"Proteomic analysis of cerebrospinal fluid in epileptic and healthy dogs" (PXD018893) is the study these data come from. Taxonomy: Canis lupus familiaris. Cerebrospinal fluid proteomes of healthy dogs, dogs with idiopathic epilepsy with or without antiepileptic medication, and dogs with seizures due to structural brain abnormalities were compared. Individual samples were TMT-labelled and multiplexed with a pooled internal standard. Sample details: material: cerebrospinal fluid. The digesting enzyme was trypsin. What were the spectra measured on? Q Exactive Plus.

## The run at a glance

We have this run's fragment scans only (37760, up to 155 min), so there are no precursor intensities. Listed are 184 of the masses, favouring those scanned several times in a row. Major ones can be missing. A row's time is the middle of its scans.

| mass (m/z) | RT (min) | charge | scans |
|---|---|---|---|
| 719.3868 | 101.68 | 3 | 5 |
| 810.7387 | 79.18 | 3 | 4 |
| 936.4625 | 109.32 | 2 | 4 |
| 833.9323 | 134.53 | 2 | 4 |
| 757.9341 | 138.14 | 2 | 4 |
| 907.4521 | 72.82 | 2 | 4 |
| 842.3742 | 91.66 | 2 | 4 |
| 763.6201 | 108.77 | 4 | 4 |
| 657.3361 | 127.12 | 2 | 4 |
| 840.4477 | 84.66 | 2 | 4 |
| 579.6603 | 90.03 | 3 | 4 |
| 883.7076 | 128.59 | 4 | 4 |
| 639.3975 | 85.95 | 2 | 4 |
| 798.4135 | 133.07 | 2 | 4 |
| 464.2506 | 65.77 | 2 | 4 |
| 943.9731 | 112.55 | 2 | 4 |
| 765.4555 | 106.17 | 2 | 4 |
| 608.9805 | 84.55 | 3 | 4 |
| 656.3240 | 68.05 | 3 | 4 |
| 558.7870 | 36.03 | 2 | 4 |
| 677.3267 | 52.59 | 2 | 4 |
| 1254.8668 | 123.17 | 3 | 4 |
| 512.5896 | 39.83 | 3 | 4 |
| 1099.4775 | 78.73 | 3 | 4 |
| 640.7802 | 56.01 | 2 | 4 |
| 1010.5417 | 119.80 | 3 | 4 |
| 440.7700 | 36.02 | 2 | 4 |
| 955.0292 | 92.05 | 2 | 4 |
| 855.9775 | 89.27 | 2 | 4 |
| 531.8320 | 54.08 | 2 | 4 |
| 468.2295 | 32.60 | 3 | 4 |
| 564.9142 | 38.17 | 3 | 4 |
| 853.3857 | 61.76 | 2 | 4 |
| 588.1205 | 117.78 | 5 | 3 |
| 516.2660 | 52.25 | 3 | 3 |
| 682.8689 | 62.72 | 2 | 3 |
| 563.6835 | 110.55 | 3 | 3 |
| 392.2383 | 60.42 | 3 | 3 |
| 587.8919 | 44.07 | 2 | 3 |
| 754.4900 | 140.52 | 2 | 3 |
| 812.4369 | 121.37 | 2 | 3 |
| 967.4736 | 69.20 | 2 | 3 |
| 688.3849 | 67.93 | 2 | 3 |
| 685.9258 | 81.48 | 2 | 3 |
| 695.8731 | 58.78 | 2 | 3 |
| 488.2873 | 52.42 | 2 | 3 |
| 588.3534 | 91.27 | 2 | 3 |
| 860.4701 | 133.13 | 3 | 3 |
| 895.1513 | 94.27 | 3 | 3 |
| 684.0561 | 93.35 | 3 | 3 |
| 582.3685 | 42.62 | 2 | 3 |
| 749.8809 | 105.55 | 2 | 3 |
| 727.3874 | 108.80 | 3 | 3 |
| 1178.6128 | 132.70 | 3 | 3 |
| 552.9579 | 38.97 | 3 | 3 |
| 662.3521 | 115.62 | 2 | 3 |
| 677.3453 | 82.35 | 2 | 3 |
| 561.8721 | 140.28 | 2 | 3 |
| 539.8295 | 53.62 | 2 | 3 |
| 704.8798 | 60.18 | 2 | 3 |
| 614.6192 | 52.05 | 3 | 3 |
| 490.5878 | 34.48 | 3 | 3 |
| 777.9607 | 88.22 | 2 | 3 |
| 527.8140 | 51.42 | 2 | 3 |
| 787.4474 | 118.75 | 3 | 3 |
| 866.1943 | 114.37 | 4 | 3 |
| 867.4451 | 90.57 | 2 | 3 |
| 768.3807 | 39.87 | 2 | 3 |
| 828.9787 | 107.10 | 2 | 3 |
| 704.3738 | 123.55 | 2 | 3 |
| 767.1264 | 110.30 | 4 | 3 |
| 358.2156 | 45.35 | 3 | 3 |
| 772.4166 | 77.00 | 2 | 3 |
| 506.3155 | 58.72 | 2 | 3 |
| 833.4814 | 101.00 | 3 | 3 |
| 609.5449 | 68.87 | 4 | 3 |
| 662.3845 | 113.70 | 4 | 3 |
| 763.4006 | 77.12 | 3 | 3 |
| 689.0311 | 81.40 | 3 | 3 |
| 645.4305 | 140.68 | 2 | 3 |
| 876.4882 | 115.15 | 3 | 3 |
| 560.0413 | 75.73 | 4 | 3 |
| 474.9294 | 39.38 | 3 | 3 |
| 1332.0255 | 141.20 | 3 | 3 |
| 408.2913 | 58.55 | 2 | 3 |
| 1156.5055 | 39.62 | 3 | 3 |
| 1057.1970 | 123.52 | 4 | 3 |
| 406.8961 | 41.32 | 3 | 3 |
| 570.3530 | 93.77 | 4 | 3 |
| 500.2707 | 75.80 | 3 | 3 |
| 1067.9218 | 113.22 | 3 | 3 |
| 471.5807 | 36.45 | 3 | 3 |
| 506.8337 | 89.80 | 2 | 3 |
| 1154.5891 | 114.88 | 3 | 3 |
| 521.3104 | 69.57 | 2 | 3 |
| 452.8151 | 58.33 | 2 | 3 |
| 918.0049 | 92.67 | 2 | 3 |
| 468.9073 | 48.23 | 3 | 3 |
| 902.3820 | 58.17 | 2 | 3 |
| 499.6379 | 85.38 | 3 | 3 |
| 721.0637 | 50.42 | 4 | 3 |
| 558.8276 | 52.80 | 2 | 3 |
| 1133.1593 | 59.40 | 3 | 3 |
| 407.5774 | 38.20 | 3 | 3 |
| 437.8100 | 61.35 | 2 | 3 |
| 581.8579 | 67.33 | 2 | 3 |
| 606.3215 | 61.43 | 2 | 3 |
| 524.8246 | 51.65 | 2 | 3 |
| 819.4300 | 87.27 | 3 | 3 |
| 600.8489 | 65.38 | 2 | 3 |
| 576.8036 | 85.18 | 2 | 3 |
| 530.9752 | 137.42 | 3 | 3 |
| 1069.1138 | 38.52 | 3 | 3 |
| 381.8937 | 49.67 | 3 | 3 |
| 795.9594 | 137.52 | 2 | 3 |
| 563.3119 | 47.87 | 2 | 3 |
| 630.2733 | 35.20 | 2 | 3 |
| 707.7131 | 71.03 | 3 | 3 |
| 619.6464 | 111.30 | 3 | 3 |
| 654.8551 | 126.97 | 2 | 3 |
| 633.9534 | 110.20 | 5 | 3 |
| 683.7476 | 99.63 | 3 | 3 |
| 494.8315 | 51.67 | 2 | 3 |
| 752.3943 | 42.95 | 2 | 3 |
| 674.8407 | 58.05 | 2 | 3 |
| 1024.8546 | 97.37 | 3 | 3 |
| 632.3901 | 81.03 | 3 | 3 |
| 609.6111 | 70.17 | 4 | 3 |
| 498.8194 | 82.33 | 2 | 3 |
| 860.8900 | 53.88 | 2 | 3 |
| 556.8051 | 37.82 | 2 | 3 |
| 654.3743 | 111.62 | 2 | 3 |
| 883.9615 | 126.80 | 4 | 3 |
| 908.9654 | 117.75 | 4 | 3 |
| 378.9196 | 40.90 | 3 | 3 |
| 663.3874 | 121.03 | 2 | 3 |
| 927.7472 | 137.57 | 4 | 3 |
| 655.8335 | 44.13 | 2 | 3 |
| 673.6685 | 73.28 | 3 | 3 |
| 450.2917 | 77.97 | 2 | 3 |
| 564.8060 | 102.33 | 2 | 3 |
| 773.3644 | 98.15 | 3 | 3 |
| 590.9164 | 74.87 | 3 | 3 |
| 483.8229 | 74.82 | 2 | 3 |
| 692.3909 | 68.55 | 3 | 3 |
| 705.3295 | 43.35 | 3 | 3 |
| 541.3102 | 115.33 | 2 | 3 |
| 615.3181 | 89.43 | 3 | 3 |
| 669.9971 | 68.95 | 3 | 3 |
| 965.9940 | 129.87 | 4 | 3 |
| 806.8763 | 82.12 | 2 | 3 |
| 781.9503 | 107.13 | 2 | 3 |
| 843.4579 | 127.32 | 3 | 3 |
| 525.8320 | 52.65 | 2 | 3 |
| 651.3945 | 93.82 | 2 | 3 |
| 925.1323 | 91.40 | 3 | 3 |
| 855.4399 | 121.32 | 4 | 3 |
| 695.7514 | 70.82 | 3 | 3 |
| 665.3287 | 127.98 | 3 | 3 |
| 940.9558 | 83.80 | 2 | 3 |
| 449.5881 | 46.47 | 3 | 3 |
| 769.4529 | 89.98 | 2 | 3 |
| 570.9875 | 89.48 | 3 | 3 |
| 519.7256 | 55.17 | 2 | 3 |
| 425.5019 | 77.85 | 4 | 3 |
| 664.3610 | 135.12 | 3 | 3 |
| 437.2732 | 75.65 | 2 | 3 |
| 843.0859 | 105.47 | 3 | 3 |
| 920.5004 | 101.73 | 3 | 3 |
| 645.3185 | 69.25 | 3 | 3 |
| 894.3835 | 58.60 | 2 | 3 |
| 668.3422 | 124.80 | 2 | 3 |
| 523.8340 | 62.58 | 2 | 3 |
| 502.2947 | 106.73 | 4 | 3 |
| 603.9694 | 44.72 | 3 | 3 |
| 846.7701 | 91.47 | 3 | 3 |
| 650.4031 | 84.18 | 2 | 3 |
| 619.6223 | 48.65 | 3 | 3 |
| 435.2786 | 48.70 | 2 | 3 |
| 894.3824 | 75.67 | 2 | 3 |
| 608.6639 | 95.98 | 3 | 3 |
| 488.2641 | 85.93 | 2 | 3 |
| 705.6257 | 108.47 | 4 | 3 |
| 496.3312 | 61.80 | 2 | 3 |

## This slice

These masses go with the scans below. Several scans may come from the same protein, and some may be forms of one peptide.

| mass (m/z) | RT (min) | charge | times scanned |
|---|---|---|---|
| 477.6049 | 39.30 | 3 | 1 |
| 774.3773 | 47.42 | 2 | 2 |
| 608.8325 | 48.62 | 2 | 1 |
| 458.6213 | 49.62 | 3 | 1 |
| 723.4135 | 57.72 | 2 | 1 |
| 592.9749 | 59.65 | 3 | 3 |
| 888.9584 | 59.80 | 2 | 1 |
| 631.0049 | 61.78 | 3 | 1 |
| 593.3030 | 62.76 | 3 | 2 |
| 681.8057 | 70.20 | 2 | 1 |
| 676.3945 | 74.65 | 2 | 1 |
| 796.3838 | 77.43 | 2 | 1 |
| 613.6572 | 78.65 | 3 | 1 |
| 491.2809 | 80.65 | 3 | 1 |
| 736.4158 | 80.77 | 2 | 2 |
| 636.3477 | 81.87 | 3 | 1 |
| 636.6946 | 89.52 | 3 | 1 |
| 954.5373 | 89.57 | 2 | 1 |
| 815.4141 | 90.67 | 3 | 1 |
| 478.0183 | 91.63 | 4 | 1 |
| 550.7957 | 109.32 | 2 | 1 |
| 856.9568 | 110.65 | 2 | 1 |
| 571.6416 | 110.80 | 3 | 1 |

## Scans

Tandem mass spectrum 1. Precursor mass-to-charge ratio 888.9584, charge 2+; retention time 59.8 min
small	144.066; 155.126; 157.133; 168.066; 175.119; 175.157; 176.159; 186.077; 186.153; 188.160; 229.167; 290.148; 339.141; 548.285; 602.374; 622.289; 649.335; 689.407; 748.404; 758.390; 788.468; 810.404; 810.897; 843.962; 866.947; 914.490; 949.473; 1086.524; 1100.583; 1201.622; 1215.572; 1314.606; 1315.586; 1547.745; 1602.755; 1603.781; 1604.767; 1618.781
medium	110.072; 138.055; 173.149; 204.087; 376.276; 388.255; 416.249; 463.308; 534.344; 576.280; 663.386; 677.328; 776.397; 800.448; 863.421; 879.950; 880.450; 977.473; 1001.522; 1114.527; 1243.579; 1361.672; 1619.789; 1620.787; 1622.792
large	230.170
Assignments:
  110.07 immonium H
  230.17 whole tag
  339.14 SNH internal
  376.28 y1
  388.26 a1
  416.25 b1
  463.31 y2
  534.34 y3
  548.29 a2
  576.28 b2
  622.29 b8(2+)
  649.34 a3
  663.39 y4
  677.33 b3
  748.40 a4
  758.39 b4-18
  776.40 b4
  800.45 y5
  863.42 b5
  879.95 prec-18(2+)
  880.45 prec-17(2+)
  914.49 y6
  949.47 a6
  977.47 b6
  1001.52 y7
  1100.58 y8
  1114.53 b7
  1215.57 a8
  1243.58 b8
  1314.61 b9
  1361.67 y10
Proposed peptide: [TMT6plex]-WC[Carbamidomethyl]TVSNHEASK[TMT6plex]
Confidence: high, 99%
From: Serotransferrin (INHCA, A0A8C0TKF4)

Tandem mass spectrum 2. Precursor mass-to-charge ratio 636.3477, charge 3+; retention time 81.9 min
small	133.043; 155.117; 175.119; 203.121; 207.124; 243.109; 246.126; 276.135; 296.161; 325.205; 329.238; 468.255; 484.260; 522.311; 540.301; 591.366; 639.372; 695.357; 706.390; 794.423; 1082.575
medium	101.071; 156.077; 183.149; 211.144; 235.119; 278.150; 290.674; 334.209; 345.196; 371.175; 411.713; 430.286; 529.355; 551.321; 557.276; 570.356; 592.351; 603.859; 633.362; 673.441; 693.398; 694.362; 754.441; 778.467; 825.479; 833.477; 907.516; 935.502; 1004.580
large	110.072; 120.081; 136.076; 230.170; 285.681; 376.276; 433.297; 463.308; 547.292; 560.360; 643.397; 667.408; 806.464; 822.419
Assignments:
  101.07 immonium Q
  110.07 immonium H
  120.08 immonium F
  207.12 PH-28 internal
  230.17 whole tag
  235.12 PH internal
  276.14 FQ internal
  285.68 y3(2+)
  334.21 y4(2+)
  376.28 y1
  433.30 y2
  547.29 b3
  570.36 y3
  667.41 y4
  694.36 b4
  754.44 y5
  794.42 a5
  822.42 b5
  825.48 y6
  935.50 b6
  1082.58 b7
Proposed peptide: [TMT6plex]-STEFQLFASPHGK[TMT6plex]
Confidence: fairly high, 90%
From: a variant or close relative of Serotransferrin (INHCA, A0A8C0TKF4)

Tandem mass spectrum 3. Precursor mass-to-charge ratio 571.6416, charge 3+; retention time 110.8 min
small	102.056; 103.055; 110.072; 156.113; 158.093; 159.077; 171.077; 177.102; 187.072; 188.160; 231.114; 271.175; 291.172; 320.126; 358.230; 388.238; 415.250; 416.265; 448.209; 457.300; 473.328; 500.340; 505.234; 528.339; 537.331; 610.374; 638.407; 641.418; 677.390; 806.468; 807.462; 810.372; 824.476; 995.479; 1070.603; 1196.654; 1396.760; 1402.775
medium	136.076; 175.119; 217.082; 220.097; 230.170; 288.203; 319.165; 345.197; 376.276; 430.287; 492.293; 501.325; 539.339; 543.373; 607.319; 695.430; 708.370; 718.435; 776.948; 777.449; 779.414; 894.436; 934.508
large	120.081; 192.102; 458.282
Assignments:
  120.08 immonium F
  158.09 y1-17
  159.08 DA-28 internal
  175.12 y1
  187.07 DA internal
  217.08 TD internal
  230.17 whole tag
  271.18 y2-17
  288.20 y2
  320.13 DGF internal
  345.20 b1
  430.29 a2
  458.28 b2
  492.29 y4
  543.37 a3
  607.32 y5
  708.37 y6
  718.44 b4
  894.44 y8
  934.51 b6
  995.48 y9
Proposed peptide: [TMT6plex]-DLLFTDATDGFLR
Confidence: high, 99%
From: a variant or close relative of Serotransferrin (INHCA, A0A8C0TKF4)

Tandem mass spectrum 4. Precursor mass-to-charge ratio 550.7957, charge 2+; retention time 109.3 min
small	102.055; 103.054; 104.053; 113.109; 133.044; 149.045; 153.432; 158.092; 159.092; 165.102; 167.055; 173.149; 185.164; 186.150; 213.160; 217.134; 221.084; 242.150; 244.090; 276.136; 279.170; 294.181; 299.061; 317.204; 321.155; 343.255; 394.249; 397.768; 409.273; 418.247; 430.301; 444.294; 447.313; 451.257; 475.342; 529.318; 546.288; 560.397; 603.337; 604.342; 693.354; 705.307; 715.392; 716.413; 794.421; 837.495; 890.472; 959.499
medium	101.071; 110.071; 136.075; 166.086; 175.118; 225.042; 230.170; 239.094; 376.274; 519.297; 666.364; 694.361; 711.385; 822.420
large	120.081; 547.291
Against scan 2, the neutral mass is about 806.44 Da lighter. The peaks in common include scan 2's b3, b4 and b5.
Assignments:
  101.07 immonium Q
  102.06 immonium E
  120.08 immonium F
  166.09 y1
  230.17 whole tag
  242.15 QL internal
  276.14 FQ internal
  279.17 y2
  317.20 b1
  418.25 b2
  519.30 a3
  547.29 b3
  666.36 a4
  694.36 b4
  794.42 a5
  822.42 b5
Proposed peptide: [TMT6plex]-STEFQLF
Confidence: high, 98%
From: a variant or close relative of Serotransferrin (INHCA, A0A8C0TKF4)

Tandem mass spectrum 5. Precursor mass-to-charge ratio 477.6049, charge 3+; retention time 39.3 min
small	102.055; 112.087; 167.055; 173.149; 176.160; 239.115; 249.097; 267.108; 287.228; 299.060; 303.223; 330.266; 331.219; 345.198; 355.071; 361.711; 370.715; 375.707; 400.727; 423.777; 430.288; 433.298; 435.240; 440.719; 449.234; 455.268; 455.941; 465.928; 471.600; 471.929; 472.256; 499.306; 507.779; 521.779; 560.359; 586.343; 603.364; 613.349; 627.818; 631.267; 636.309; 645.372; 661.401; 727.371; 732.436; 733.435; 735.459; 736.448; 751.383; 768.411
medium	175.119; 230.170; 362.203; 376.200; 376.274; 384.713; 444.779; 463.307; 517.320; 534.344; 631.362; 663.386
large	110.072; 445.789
Compared with scan 1, the neutral mass is about 346.11 Da lighter. Recurring here: that scan's y1, y2, y3 and y4. Moved by the same mass, divided by the ion's charge: scan 1's b3 to 331.22 (b1 here), b4 to 430.29 (b2 here), b5 to 517.32 (b3 here), b6 to 631.36 (b4 here), b8(2+) to 449.23 (b6(2+) here).
Assignments:
  102.06 immonium E
  110.07 immonium H
  230.17 whole tag
  239.12 HE-28 internal
  249.10 HE-18 internal
  267.11 HE internal
  303.22 a1
  331.22 b1
  375.71 b5-18(2+)
  376.20 b5-17(2+)
  376.27 y1
  384.71 b5(2+)
  400.73 y5(2+)
  430.29 b2
  440.72 b6-17(2+)
  449.23 b6(2+)
  463.31 y2
  471.60 prec-18(3+)
  471.93 prec-17(3+)
  499.31 b3-18
  517.32 b3
  534.34 y3
  603.36 a4
  613.35 b4-18
  631.36 b4
  645.37 y4-18
  663.39 y4
Proposed peptide: [TMT6plex]-TVSNHEASK[TMT6plex]
Confidence: high, 99%
From: Serotransferrin (INHCA, A0A8C0TKF4)

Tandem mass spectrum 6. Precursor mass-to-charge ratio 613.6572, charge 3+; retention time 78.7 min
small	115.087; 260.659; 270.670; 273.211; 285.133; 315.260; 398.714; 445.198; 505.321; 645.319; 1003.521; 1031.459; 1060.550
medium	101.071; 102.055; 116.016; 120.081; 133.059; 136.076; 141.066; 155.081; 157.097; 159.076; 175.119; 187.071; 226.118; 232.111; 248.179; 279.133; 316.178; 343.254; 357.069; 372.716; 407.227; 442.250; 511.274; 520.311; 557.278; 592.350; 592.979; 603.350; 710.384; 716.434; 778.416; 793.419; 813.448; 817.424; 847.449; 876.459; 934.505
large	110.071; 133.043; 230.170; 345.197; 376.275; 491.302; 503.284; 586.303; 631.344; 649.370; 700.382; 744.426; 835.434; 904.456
Assignments:
  101.07 immonium Q
  102.06 immonium E
  133.04 immonium C(cam)
  230.17 whole tag
  315.26 a1
  343.25 b1
  376.28 y1
  491.30 y2
  503.28 b2
  592.35 y3
  603.35 a3
  631.34 b3
  649.37 y4
  716.43 a4
  744.43 b4
  778.42 y5
  817.42 y6-18
  835.43 y6
  876.46 a5
  904.46 b5
  934.51 y7
  1003.52 b6
  1060.55 b7
Proposed peptide: [TMT6plex]-LC[Carbamidomethyl]QLC[Carbamidomethyl]VGEGTDK[TMT6plex] with an M+1 precursor
Confidence: high, 99%
From: a variant or close relative of Serotransferrin (INHCA, A0A8C0TKF4)

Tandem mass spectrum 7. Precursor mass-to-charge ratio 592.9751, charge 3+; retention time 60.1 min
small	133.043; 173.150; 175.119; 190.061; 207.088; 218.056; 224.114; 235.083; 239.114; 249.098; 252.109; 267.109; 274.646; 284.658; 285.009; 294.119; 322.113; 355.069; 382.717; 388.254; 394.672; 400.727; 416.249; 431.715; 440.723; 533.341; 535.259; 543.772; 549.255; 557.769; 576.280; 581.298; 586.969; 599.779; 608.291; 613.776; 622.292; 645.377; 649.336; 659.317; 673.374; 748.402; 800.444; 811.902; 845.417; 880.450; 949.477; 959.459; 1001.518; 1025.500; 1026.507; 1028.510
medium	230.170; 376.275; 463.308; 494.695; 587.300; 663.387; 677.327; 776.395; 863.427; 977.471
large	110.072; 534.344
The same neutral mass as scan 1, in a different charge state and at about the same time. Shared peaks include that scan's b6, b8(2+), y1, y2, y3, y4, y5 and y7.
Assignments:
  110.07 immonium H
  133.04 immonium C(cam)
  224.11 NH-28 internal
  230.17 whole tag
  239.11 HE-28 internal
  249.10 HE-18 internal
  252.11 NH internal
  267.11 HE internal
  376.28 y1
  388.25 a1
  400.73 y5(2+)
  416.25 b1
  463.31 y2
  534.34 y3
  549.26 b7-17(2+)
  557.77 b7(2+)
  576.28 b2
  586.97 prec-18(3+)
  587.30 prec-17(3+)
  613.78 b8-17(2+)
  622.29 b8(2+)
  645.38 y4-18
  649.34 a3
  659.32 b3-18
  663.39 y4
  677.33 b3
  748.40 a4
  776.40 b4
  800.44 y5
  845.42 b5-18
  863.43 b5
  949.48 a6
  959.46 b6-18
  977.47 b6
  1001.52 y7
Proposed peptide: [TMT6plex]-WC[Carbamidomethyl]TVSNHEASK[TMT6plex]
Confidence: high, 99%
From: Serotransferrin (INHCA, A0A8C0TKF4)

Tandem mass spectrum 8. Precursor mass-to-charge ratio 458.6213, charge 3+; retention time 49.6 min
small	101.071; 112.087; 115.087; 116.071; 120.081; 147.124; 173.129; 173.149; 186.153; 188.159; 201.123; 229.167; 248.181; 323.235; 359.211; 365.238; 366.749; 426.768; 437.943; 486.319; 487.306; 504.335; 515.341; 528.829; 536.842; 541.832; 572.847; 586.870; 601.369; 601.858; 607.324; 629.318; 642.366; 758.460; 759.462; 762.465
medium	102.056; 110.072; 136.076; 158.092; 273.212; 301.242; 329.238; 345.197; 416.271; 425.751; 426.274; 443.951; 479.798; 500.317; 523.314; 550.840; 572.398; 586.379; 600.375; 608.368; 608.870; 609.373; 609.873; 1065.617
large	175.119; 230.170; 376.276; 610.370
Assignments:
  102.06 immonium E
  112.09 immonium R-17
  158.09 y1-17
  175.12 y1
  230.17 whole tag
  301.24 a1
  329.24 b1
  366.75 y4(2+)
  416.27 b2
  479.80 y6(2+)
  500.32 b5(2+)
  523.31 y7(2+)
  541.83 b6-18(2+)
  550.84 b6(2+)
  600.38 b7(2+)
  642.37 b4
Proposed peptide: [TMT6plex]-VSPEK[TMT6plex]TVR
Confidence: high, 99%
From: Serotransferrin (INHCA, A0A8C0TKF4)

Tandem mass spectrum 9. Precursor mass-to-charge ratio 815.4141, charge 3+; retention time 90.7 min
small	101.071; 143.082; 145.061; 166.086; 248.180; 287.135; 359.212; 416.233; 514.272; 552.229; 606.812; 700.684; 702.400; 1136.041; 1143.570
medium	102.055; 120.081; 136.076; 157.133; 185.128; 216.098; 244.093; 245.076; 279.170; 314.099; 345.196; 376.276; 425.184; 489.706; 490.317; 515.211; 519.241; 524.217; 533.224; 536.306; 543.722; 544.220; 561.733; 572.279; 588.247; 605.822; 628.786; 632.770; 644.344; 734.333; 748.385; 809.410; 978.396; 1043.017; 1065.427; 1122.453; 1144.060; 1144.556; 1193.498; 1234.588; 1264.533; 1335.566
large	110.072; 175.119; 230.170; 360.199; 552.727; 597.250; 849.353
Assignments: none
Proposed peptide: no reliable match

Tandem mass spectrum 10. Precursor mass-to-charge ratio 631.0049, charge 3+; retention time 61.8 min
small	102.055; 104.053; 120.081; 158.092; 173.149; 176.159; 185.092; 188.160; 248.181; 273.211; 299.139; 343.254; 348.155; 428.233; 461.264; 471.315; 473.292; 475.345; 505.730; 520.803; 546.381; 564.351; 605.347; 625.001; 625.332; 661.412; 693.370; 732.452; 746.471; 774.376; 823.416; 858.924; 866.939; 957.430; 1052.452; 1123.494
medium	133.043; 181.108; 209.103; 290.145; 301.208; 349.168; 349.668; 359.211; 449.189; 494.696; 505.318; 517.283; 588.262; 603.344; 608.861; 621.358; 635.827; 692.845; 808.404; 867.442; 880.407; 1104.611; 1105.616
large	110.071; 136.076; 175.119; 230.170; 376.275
Assignments:
  104.05 immonium M
  120.08 immonium F
  133.04 immonium C(cam)
  230.17 whole tag
  376.28 y1
  461.26 b4(2+)
  603.34 y3-18
  621.36 y3
  625.00 prec-18(3+)
  625.33 prec-17(3+)
  635.83 b7(2+)
  692.85 b8(2+)
  823.42 y5
Proposed peptide: [TMT6plex]-K[TMT6plex]C[Carbamidomethyl]SSFSDNMK[TMT6plex]
Confidence: fairly high, 90%
From: a variant or close relative of Serotransferrin (INHCA, A0A8C0TKF4)

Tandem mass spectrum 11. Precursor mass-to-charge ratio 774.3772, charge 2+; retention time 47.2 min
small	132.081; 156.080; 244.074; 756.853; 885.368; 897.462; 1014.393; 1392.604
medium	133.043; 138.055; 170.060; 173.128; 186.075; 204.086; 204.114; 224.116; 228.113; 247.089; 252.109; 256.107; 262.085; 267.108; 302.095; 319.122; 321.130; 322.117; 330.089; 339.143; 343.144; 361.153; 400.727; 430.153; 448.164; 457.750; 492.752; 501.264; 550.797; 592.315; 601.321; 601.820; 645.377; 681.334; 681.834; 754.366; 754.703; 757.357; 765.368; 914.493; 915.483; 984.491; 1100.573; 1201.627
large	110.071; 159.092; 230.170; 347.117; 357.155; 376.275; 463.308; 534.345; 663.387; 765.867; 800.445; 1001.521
Compared with scan 1, the neutral mass is about 229.16 Da lighter. The peaks in common include that scan's y1, y2, y3, y4, y5, y6 and y7. Moved by the same mass: that scan's b2 to 347.12, b3 to 448.16, b7 to 885.37.
Assignments:
  110.07 immonium H
  133.04 immonium C(cam)
  159.09 immonium W
  224.12 NH-28 internal
  230.17 whole tag
  244.07 C[Carbamidomethyl]T-18 internal
  252.11 NH internal
  262.09 C[Carbamidomethyl]T internal
  267.11 HE internal
  319.12 a2
  321.13 SNH-18 internal
  339.14 SNH internal
  343.14 C[Carbamidomethyl]TV-18 internal
  347.12 b2
  361.15 C[Carbamidomethyl]TV internal
  376.28 y1
  400.73 y5(2+)
  430.15 b3-18
  448.16 b3
  457.75 y6(2+)
  463.31 y2
  492.75 y7-17(2+)
  501.26 y7(2+)
  534.35 y3
  550.80 y8(2+)
  592.32 y9-18(2+)
  601.32 y9(2+)
  601.82 y9(2+) M+1
  645.38 y4-18
  663.39 y4
  681.33 y10(2+)
  681.83 y10(2+) M+1
  765.37 prec-18(2+)
  765.87 prec-17(2+)
  800.45 y5
  885.37 b7
  897.46 y6-17
  914.49 y6
  984.49 y7-17
  1001.52 y7
  1201.63 y9
Proposed peptide: WC[Carbamidomethyl]TVSNHEASK[TMT6plex]
Confidence: high, 99%
From: Serotransferrin (INHCA, A0A8C0TKF4)

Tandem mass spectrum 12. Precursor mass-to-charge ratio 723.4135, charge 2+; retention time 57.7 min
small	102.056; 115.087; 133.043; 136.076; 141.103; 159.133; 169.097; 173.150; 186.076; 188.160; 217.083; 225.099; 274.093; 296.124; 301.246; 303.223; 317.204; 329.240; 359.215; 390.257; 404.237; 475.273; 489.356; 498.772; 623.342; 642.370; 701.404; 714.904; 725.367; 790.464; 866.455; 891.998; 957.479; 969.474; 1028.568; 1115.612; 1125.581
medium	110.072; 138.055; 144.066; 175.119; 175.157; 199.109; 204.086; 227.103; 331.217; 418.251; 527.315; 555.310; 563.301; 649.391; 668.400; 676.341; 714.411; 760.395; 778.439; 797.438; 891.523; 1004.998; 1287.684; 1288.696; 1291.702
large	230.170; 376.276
Assignments:
  102.06 immonium E
  110.07 immonium H
  133.04 immonium C(cam)
  230.17 whole tag
  303.22 a1
  331.22 b1
  376.28 y1
  390.26 a2
  418.25 b2
  489.36 y2
  527.32 a3
  555.31 b3
  649.39 y3
  668.40 b4
  714.41 prec-18(2+)
  714.90 prec-17(2+)
  778.44 y4
  797.44 b5
  891.52 y5
  957.48 b6
  1028.57 y6
  1115.61 y7
Proposed peptide: [TMT6plex]-TSHLEC[Carbamidomethyl]IK[TMT6plex]
Confidence: high, 99%
From: a variant or close relative of Serotransferrin (INHCA, A0A8C0TKF4)

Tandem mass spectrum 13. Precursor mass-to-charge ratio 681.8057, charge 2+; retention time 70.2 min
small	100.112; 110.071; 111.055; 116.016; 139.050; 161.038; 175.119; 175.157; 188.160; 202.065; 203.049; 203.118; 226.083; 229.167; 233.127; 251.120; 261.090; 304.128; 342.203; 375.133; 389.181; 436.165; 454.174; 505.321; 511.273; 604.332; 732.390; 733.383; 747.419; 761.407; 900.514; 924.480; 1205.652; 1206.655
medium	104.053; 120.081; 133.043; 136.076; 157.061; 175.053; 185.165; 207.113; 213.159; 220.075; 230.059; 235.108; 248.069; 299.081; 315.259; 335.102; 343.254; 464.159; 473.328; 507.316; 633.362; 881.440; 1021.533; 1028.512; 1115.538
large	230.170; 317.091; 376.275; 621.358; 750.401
Assignments:
  104.05 immonium M
  120.08 immonium F
  133.04 a1
  207.11 SF-28 internal
  220.08 a2
  230.06 b2-18
  230.17 whole tag
  235.11 SF internal
  248.07 b2
  261.09 ME internal
  317.09 b3-18
  335.10 b3
  375.13 MEN internal
  376.28 y1
  464.16 b4-18
  507.32 y2
  604.33 y3-17
  621.36 y3
  732.39 y4-18
  750.40 y4
  881.44 y5
  1028.51 y6
  1115.54 y7
Proposed peptide: C[Carbamidomethyl]SSFMENMK[TMT6plex]
Confidence: high, 99%
From: Serotransferrin (INHCA, A0A8C0TKF4)

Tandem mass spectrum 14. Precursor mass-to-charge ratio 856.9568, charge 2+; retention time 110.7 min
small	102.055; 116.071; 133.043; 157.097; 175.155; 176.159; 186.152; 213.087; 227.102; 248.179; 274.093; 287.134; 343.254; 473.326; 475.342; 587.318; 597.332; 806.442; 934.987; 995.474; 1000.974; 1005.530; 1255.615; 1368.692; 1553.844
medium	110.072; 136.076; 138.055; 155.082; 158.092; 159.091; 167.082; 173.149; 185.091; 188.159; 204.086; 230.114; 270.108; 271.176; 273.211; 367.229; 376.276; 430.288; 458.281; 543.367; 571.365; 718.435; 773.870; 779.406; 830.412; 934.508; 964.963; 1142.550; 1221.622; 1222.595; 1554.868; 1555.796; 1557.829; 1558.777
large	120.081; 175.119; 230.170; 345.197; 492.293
Same neutral mass as scan 3, at another charge and at about the same time. Recurring here: that scan's b1, b2, b4, b6, y1, y4 and y9.
Assignments:
  120.08 immonium F
  158.09 y1-17
  175.12 y1
  230.17 whole tag
  271.18 y2-17
  345.20 b1
  430.29 a2
  458.28 b2
  492.29 y4
  543.37 a3
  571.37 b3
  718.44 b4
  779.41 y7
  934.51 b6
  995.47 y9
  1142.55 y10
  1221.62 b9
Proposed peptide: [TMT6plex]-DLLFTDATDGFLR
Confidence: high, 99%
From: a variant or close relative of Serotransferrin (INHCA, A0A8C0TKF4)

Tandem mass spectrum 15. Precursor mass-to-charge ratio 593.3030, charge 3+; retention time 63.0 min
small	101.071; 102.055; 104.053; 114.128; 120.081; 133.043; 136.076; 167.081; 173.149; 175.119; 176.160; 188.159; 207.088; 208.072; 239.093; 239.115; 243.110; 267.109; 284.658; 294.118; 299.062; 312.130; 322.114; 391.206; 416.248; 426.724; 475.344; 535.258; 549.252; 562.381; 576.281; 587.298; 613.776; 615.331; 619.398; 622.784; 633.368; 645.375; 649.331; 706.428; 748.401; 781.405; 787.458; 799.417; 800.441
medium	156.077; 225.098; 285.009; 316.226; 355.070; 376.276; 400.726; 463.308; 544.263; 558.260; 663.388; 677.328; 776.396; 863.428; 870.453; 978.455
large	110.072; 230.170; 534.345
Against scan 7, the neutral mass is about 0.98 Da heavier. Recurring here: scan 7's b4, b5, y1, y2, y3, y4, y5 and y5(2+). Moved by the same mass, divided by the ion's charge: scan 7's b6 to 978.46, b7(2+) to 558.26, b8(2+) to 622.78.
Assignments:
  102.06 immonium E
  110.07 immonium H
  133.04 immonium C(cam)
  230.17 whole tag
  239.12 HE-28 internal
  267.11 HE internal
  376.28 y1
  400.73 y5(2+)
  416.25 b1
  463.31 y2
  534.35 y3
  549.25 b7-18(2+)
  558.26 b7(2+)
  576.28 b2
  587.30 prec-18(3+)
  613.78 b8-18(2+)
  622.78 b8(2+)
  645.38 y4-18
  649.33 a3
  663.39 y4
  677.33 b3
  748.40 a4
  776.40 b4
  800.44 y5
  863.43 b5
  978.46 b6
Proposed peptide: [TMT6plex]-WC[Carbamidomethyl]TVSN[Deamidated]HEASK[TMT6plex]
Confidence: high, 99%
From: Serotransferrin (INHCA, A0A8C0TKF4)

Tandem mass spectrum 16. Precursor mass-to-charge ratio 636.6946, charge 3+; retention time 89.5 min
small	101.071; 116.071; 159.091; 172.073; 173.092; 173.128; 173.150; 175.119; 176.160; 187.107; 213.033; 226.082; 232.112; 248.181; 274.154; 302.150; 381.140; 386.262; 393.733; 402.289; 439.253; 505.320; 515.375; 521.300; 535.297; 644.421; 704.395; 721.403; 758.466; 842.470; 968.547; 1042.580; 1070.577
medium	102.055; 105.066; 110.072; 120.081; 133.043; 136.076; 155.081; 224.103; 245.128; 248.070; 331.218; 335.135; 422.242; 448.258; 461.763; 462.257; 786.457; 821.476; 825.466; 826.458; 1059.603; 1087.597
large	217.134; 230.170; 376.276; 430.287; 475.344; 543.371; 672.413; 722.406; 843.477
Assignments:
  102.06 immonium E
  120.08 immonium F
  133.04 immonium C(cam)
  155.08 GP internal
  172.07 NG internal
  187.11 VS internal
  217.13 PF-28 internal
  230.17 whole tag
  245.13 PF internal
  248.07 SC[Carbamidomethyl] internal
  302.15 GPF internal
  331.22 b1
  376.28 y1
  402.29 a2
  430.29 b2
  475.34 y2
  515.38 a3
  543.37 b3
  644.42 a4
  672.41 b4
  704.40 y4-18
  722.41 y4
  758.47 a5
  786.46 b5
  821.48 y5
  825.47 b6-18
  826.46 b6-17
  843.48 b6
  968.55 y6
  1059.60 a8
  1070.58 b8-17
  1087.60 b8
Proposed peptide: [TMT6plex]-TVLENGPFVSC[Carbamidomethyl]VK[TMT6plex]
Confidence: high, 99%
From: Serotransferrin (INHCA, A0A8C0TKF4)

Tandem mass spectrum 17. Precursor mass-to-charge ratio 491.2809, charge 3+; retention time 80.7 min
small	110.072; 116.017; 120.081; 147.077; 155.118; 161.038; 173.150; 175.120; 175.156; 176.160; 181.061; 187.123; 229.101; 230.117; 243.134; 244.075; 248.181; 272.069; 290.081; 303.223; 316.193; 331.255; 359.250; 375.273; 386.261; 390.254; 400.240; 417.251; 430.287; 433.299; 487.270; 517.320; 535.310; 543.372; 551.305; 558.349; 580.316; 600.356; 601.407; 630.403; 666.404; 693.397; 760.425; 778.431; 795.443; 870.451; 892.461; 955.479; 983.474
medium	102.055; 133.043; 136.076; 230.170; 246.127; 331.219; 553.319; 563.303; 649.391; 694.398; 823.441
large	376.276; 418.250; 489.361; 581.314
Assignments:
  102.06 immonium E
  133.04 immonium C(cam)
  136.08 immonium Y
  230.17 whole tag
  243.13 LE internal
  272.07 EC[Carbamidomethyl]-18 internal
  290.08 EC[Carbamidomethyl] internal
  303.22 a1
  331.22 b1
  359.25 y1-17
  376.28 y1
  390.25 a2
  400.24 b2-18
  418.25 b2
  489.36 y2
  553.32 a3
  563.30 b3-18
  581.31 b3
  649.39 y3
  666.40 a4
  694.40 b4
  760.43 y4-18
  778.43 y4
  795.44 a5
  823.44 b5
  955.48 a6
  983.47 b6
Proposed peptide: [TMT6plex]-TSYLEC[Carbamidomethyl]IK[TMT6plex]
Confidence: high, 99%
From: Serotransferrin (INHCA, A0A8C0TKF4)

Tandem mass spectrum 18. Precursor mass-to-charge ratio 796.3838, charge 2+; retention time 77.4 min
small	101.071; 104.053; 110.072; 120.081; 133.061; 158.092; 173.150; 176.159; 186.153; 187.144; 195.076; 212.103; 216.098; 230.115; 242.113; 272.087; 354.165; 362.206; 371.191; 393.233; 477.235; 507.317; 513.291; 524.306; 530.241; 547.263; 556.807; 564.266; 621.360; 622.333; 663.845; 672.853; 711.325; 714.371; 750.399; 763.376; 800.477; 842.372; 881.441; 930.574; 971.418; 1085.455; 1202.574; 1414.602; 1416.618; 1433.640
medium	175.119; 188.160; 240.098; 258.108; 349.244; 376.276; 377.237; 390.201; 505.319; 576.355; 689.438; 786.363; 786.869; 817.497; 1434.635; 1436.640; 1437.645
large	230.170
Relative to scan 13, this peptide measures about 229.16 Da heavier. The peaks in common include scan 13's y1, y2, y3, y4 and y5. Shifted by that mass: scan 13's b2 to 477.24, b3 to 564.27.
Assignments:
  104.05 immonium M
  120.08 immonium F
  230.17 whole tag
  362.21 a1
  376.28 y1
  390.20 b1
  477.24 b2
  507.32 y2
  564.27 b3
  621.36 y3
  711.33 b4
  750.40 y4
  842.37 b5
  881.44 y5
  971.42 b6
  1085.46 b7
  1202.57 y8
Proposed peptide: [TMT6plex]-C[Carbamidomethyl]SSFMENMK[TMT6plex]
Confidence: fairly high, 90%
From: Serotransferrin (INHCA, A0A8C0TKF4)

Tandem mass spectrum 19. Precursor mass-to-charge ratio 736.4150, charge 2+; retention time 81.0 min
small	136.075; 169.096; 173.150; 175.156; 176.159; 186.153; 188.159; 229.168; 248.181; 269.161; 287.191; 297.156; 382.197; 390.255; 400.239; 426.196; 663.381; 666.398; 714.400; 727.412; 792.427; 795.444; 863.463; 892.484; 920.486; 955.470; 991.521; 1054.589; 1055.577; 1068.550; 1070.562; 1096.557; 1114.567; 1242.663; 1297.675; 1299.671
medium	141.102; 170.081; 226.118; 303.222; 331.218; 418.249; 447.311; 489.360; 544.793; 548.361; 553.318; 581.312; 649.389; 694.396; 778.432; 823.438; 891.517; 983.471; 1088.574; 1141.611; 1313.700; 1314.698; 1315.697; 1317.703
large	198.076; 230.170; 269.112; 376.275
Same neutral mass as scan 17, at another charge and at about the same time. Recurring here: scan 17's b3, b4, b5, b6, y1, y2, y3 and y4.
Assignments:
  136.08 immonium Y
  230.17 whole tag
  303.22 a1
  331.22 b1
  376.28 y1
  390.26 a2
  400.24 b2-18
  418.25 b2
  489.36 y2
  553.32 a3
  581.31 b3
  649.39 y3
  666.40 a4
  694.40 b4
  727.41 prec-18(2+)
  778.43 y4
  795.44 a5
  823.44 b5
  891.52 y5
  955.47 a6
  983.47 b6
  1054.59 y6
  1096.56 b7
  1141.61 y7
Proposed peptide: [TMT6plex]-TSYLEC[Carbamidomethyl]IK[TMT6plex]
Confidence: high, 99%
From: Serotransferrin (INHCA, A0A8C0TKF4)

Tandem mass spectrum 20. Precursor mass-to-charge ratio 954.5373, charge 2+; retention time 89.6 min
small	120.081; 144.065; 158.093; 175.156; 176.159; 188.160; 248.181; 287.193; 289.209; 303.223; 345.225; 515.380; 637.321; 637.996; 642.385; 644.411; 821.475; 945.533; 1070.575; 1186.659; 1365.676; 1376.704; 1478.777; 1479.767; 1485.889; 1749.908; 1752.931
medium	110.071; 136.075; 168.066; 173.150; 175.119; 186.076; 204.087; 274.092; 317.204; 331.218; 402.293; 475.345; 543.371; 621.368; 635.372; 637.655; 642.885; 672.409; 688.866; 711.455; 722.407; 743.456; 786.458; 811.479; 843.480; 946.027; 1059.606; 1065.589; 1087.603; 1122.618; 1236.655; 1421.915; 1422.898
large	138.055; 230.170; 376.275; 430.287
Same neutral mass as scan 16, in a different charge state and at about the same time. Shared peaks include scan 16's b4, b5, b6, b8, y1, y2, y4 and y5.
Assignments:
  120.08 immonium F
  230.17 whole tag
  303.22 a1
  331.22 b1
  376.28 y1
  402.29 a2
  430.29 b2
  475.35 y2
  515.38 a3
  543.37 b3
  635.37 y3
  672.41 b4
  722.41 y4
  786.46 b5
  821.48 y5
  843.48 b6
  945.53 prec-18(2+)
  946.03 prec-17(2+)
  1059.61 a8
  1065.59 y7
  1070.58 b8-17
  1087.60 b8
  1122.62 y8
  1186.66 b9
  1236.66 y9
  1365.68 y10
  1478.78 y11
Proposed peptide: [TMT6plex]-TVLENGPFVSC[Carbamidomethyl]VK[TMT6plex]
Confidence: high, 99%
From: Serotransferrin (INHCA, A0A8C0TKF4)

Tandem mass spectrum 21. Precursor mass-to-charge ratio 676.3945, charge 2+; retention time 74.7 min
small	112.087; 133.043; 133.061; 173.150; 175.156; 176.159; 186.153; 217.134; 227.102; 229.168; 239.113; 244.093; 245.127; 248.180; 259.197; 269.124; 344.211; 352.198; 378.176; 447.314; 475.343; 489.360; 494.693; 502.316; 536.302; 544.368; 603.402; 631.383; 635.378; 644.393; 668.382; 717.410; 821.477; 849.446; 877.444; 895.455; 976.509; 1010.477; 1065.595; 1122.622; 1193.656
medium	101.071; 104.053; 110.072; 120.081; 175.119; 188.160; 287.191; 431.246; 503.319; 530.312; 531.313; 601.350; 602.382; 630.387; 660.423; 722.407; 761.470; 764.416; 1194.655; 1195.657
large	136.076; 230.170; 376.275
Compared with scan 20, this peptide measures about 556.29 Da lighter. The peaks in common include that scan's y1, y2, y3, y4, y5 and y7. Moved by the same mass: scan 20's b6 to 287.19 (b1 here), b8 to 531.31 (b3 here), b9 to 630.39 (b4 here).
Assignments:
  120.08 immonium F
  133.04 immonium C(cam)
  230.17 whole tag
  259.20 a1
  287.19 b1
  376.28 y1
  475.34 y2
  503.32 a3
  531.31 b3
  602.38 a4
  630.39 b4
  635.38 y3
  717.41 b5
  722.41 y4
  821.48 y5
  849.45 a6
  877.44 b6
  976.51 b7
  1065.60 y7
Proposed peptide: [TMT6plex]-GPFVSC[Carbamidomethyl]VK[TMT6plex]
Confidence: high, 99%
From: Serotransferrin (INHCA, A0A8C0TKF4)

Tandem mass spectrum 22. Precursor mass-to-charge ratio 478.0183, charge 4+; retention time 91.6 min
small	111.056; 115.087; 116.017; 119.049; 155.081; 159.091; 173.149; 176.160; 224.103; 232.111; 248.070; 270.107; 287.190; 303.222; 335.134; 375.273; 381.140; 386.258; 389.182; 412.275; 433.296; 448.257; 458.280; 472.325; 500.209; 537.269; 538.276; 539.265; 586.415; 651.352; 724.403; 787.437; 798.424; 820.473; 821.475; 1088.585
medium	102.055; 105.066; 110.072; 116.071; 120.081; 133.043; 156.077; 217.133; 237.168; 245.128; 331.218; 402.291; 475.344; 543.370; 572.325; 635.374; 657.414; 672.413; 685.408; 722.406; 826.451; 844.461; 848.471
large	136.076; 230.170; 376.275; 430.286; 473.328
Against scan 16, the neutral mass is about 0.98 Da heavier. Shared peaks include that scan's b1, b2, b3, b4, y1, y2, y4 and y5. Moved by the same mass: scan 16's b5 to 787.44, b6 to 844.46, b8 to 1088.59.
Assignments:
  102.06 immonium E
  120.08 immonium F
  133.04 immonium C(cam)
  155.08 GP internal
  217.13 PF-28 internal
  230.17 whole tag
  245.13 PF internal
  248.07 SC[Carbamidomethyl] internal
  270.11 N[Deamidated]GP internal
  303.22 a1
  331.22 b1
  376.28 y1
  402.29 a2
  412.28 b2-18
  430.29 b2
  475.34 y2
  543.37 b3
  635.37 y3
  672.41 b4
  722.41 y4
  787.44 b5
  821.48 y5
  826.45 b6-18
  844.46 b6
  1088.59 b8
Proposed peptide: [TMT6plex]-TVLEN[Deamidated]GPFVSC[Carbamidomethyl]VK[TMT6plex]
Confidence: high, 99%
From: Serotransferrin (INHCA, A0A8C0TKF4)

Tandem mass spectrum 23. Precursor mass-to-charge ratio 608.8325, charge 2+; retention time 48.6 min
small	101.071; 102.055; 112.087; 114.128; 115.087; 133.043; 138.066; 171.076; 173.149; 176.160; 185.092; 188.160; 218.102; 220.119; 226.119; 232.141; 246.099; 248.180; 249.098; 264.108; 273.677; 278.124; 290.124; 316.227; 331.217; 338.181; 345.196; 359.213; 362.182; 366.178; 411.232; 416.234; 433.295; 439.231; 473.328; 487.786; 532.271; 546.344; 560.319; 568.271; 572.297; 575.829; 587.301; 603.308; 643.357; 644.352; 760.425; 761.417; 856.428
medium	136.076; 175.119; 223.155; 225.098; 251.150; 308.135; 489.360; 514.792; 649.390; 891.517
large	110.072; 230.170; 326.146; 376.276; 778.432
Relative to scan 12, the neutral mass is about 229.16 Da lighter. The peaks in common include that scan's y1, y2, y3, y4 and y5. Shifted by that mass: scan 12's b3 to 326.15, b4 to 439.23, b5 to 568.27.
Assignments:
  102.06 immonium E
  110.07 immonium H
  133.04 immonium C(cam)
  171.08 b2-18
  220.12 b4(2+)
  223.16 HL-28 internal
  225.10 SH internal
  230.17 whole tag
  251.15 HL internal
  308.14 b3-18
  326.15 b3
  338.18 SHL internal
  376.28 y1
  411.23 a4
  439.23 b4
  489.36 y2
  514.79 y6(2+)
  568.27 b5
  649.39 y3
  760.43 y4-18
  778.43 y4
  891.52 y5
Proposed peptide: TSHLEC[Carbamidomethyl]IK[TMT6plex]
Confidence: high, 99%
From: a variant or close relative of Serotransferrin (INHCA, A0A8C0TKF4)

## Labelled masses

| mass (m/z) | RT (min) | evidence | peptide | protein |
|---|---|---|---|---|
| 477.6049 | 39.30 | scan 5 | [TMT6plex]-TVSNHEASK[TMT6plex] | INHCA |
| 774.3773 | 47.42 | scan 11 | WC[Carbamidomethyl]TVSNHEASK[TMT6plex] | INHCA |
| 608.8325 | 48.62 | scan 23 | TSHLEC[Carbamidomethyl]IK[TMT6plex] | a variant or close relative of INHCA |
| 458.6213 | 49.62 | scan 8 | [TMT6plex]-VSPEK[TMT6plex]TVR | INHCA |
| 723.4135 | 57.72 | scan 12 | [TMT6plex]-TSHLEC[Carbamidomethyl]IK[TMT6plex] | a variant or close relative of INHCA |
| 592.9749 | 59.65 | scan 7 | [TMT6plex]-WC[Carbamidomethyl]TVSNHEASK[TMT6plex] | INHCA |
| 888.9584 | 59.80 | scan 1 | [TMT6plex]-WC[Carbamidomethyl]TVSNHEASK[TMT6plex] | INHCA |
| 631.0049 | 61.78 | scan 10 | [TMT6plex]-K[TMT6plex]C[Carbamidomethyl]SSFSDNMK[TMT6plex] | a variant or close relative of INHCA |
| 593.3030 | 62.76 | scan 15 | [TMT6plex]-WC[Carbamidomethyl]TVSN[Deamidated]HEASK[TMT6plex] | INHCA |
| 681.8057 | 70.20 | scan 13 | C[Carbamidomethyl]SSFMENMK[TMT6plex] | INHCA |
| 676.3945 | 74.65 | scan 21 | [TMT6plex]-GPFVSC[Carbamidomethyl]VK[TMT6plex] | INHCA |
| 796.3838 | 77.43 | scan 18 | [TMT6plex]-C[Carbamidomethyl]SSFMENMK[TMT6plex] | INHCA |
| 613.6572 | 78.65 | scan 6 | [TMT6plex]-LC[Carbamidomethyl]QLC[Carbamidomethyl]VGEGTDK[TMT6plex] with an M+1 precursor | a variant or close relative of INHCA |
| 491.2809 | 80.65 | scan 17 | [TMT6plex]-TSYLEC[Carbamidomethyl]IK[TMT6plex] | INHCA |
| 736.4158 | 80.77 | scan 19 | [TMT6plex]-TSYLEC[Carbamidomethyl]IK[TMT6plex] | INHCA |
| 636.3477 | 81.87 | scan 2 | [TMT6plex]-STEFQLFASPHGK[TMT6plex] | a variant or close relative of INHCA |
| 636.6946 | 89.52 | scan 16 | [TMT6plex]-TVLENGPFVSC[Carbamidomethyl]VK[TMT6plex] | INHCA |
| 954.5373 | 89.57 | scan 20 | [TMT6plex]-TVLENGPFVSC[Carbamidomethyl]VK[TMT6plex] | INHCA |
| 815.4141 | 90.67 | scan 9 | unknown | - |
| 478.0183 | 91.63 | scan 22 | [TMT6plex]-TVLEN[Deamidated]GPFVSC[Carbamidomethyl]VK[TMT6plex] | INHCA |
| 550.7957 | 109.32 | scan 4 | [TMT6plex]-STEFQLF | a variant or close relative of INHCA |
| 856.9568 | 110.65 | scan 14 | [TMT6plex]-DLLFTDATDGFLR | a variant or close relative of INHCA |
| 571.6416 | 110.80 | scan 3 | [TMT6plex]-DLLFTDATDGFLR | a variant or close relative of INHCA |

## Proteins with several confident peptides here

- Scans 1, 2, 3, 4, 5, 6, 7, 8, 10, 11, 12, 13, 14, 15, 16, 17, 18, 19, 20, 21, 22 and 23: 13 peptides of Serotransferrin (INHCA, A0A8C0TKF4) or of its close relatives.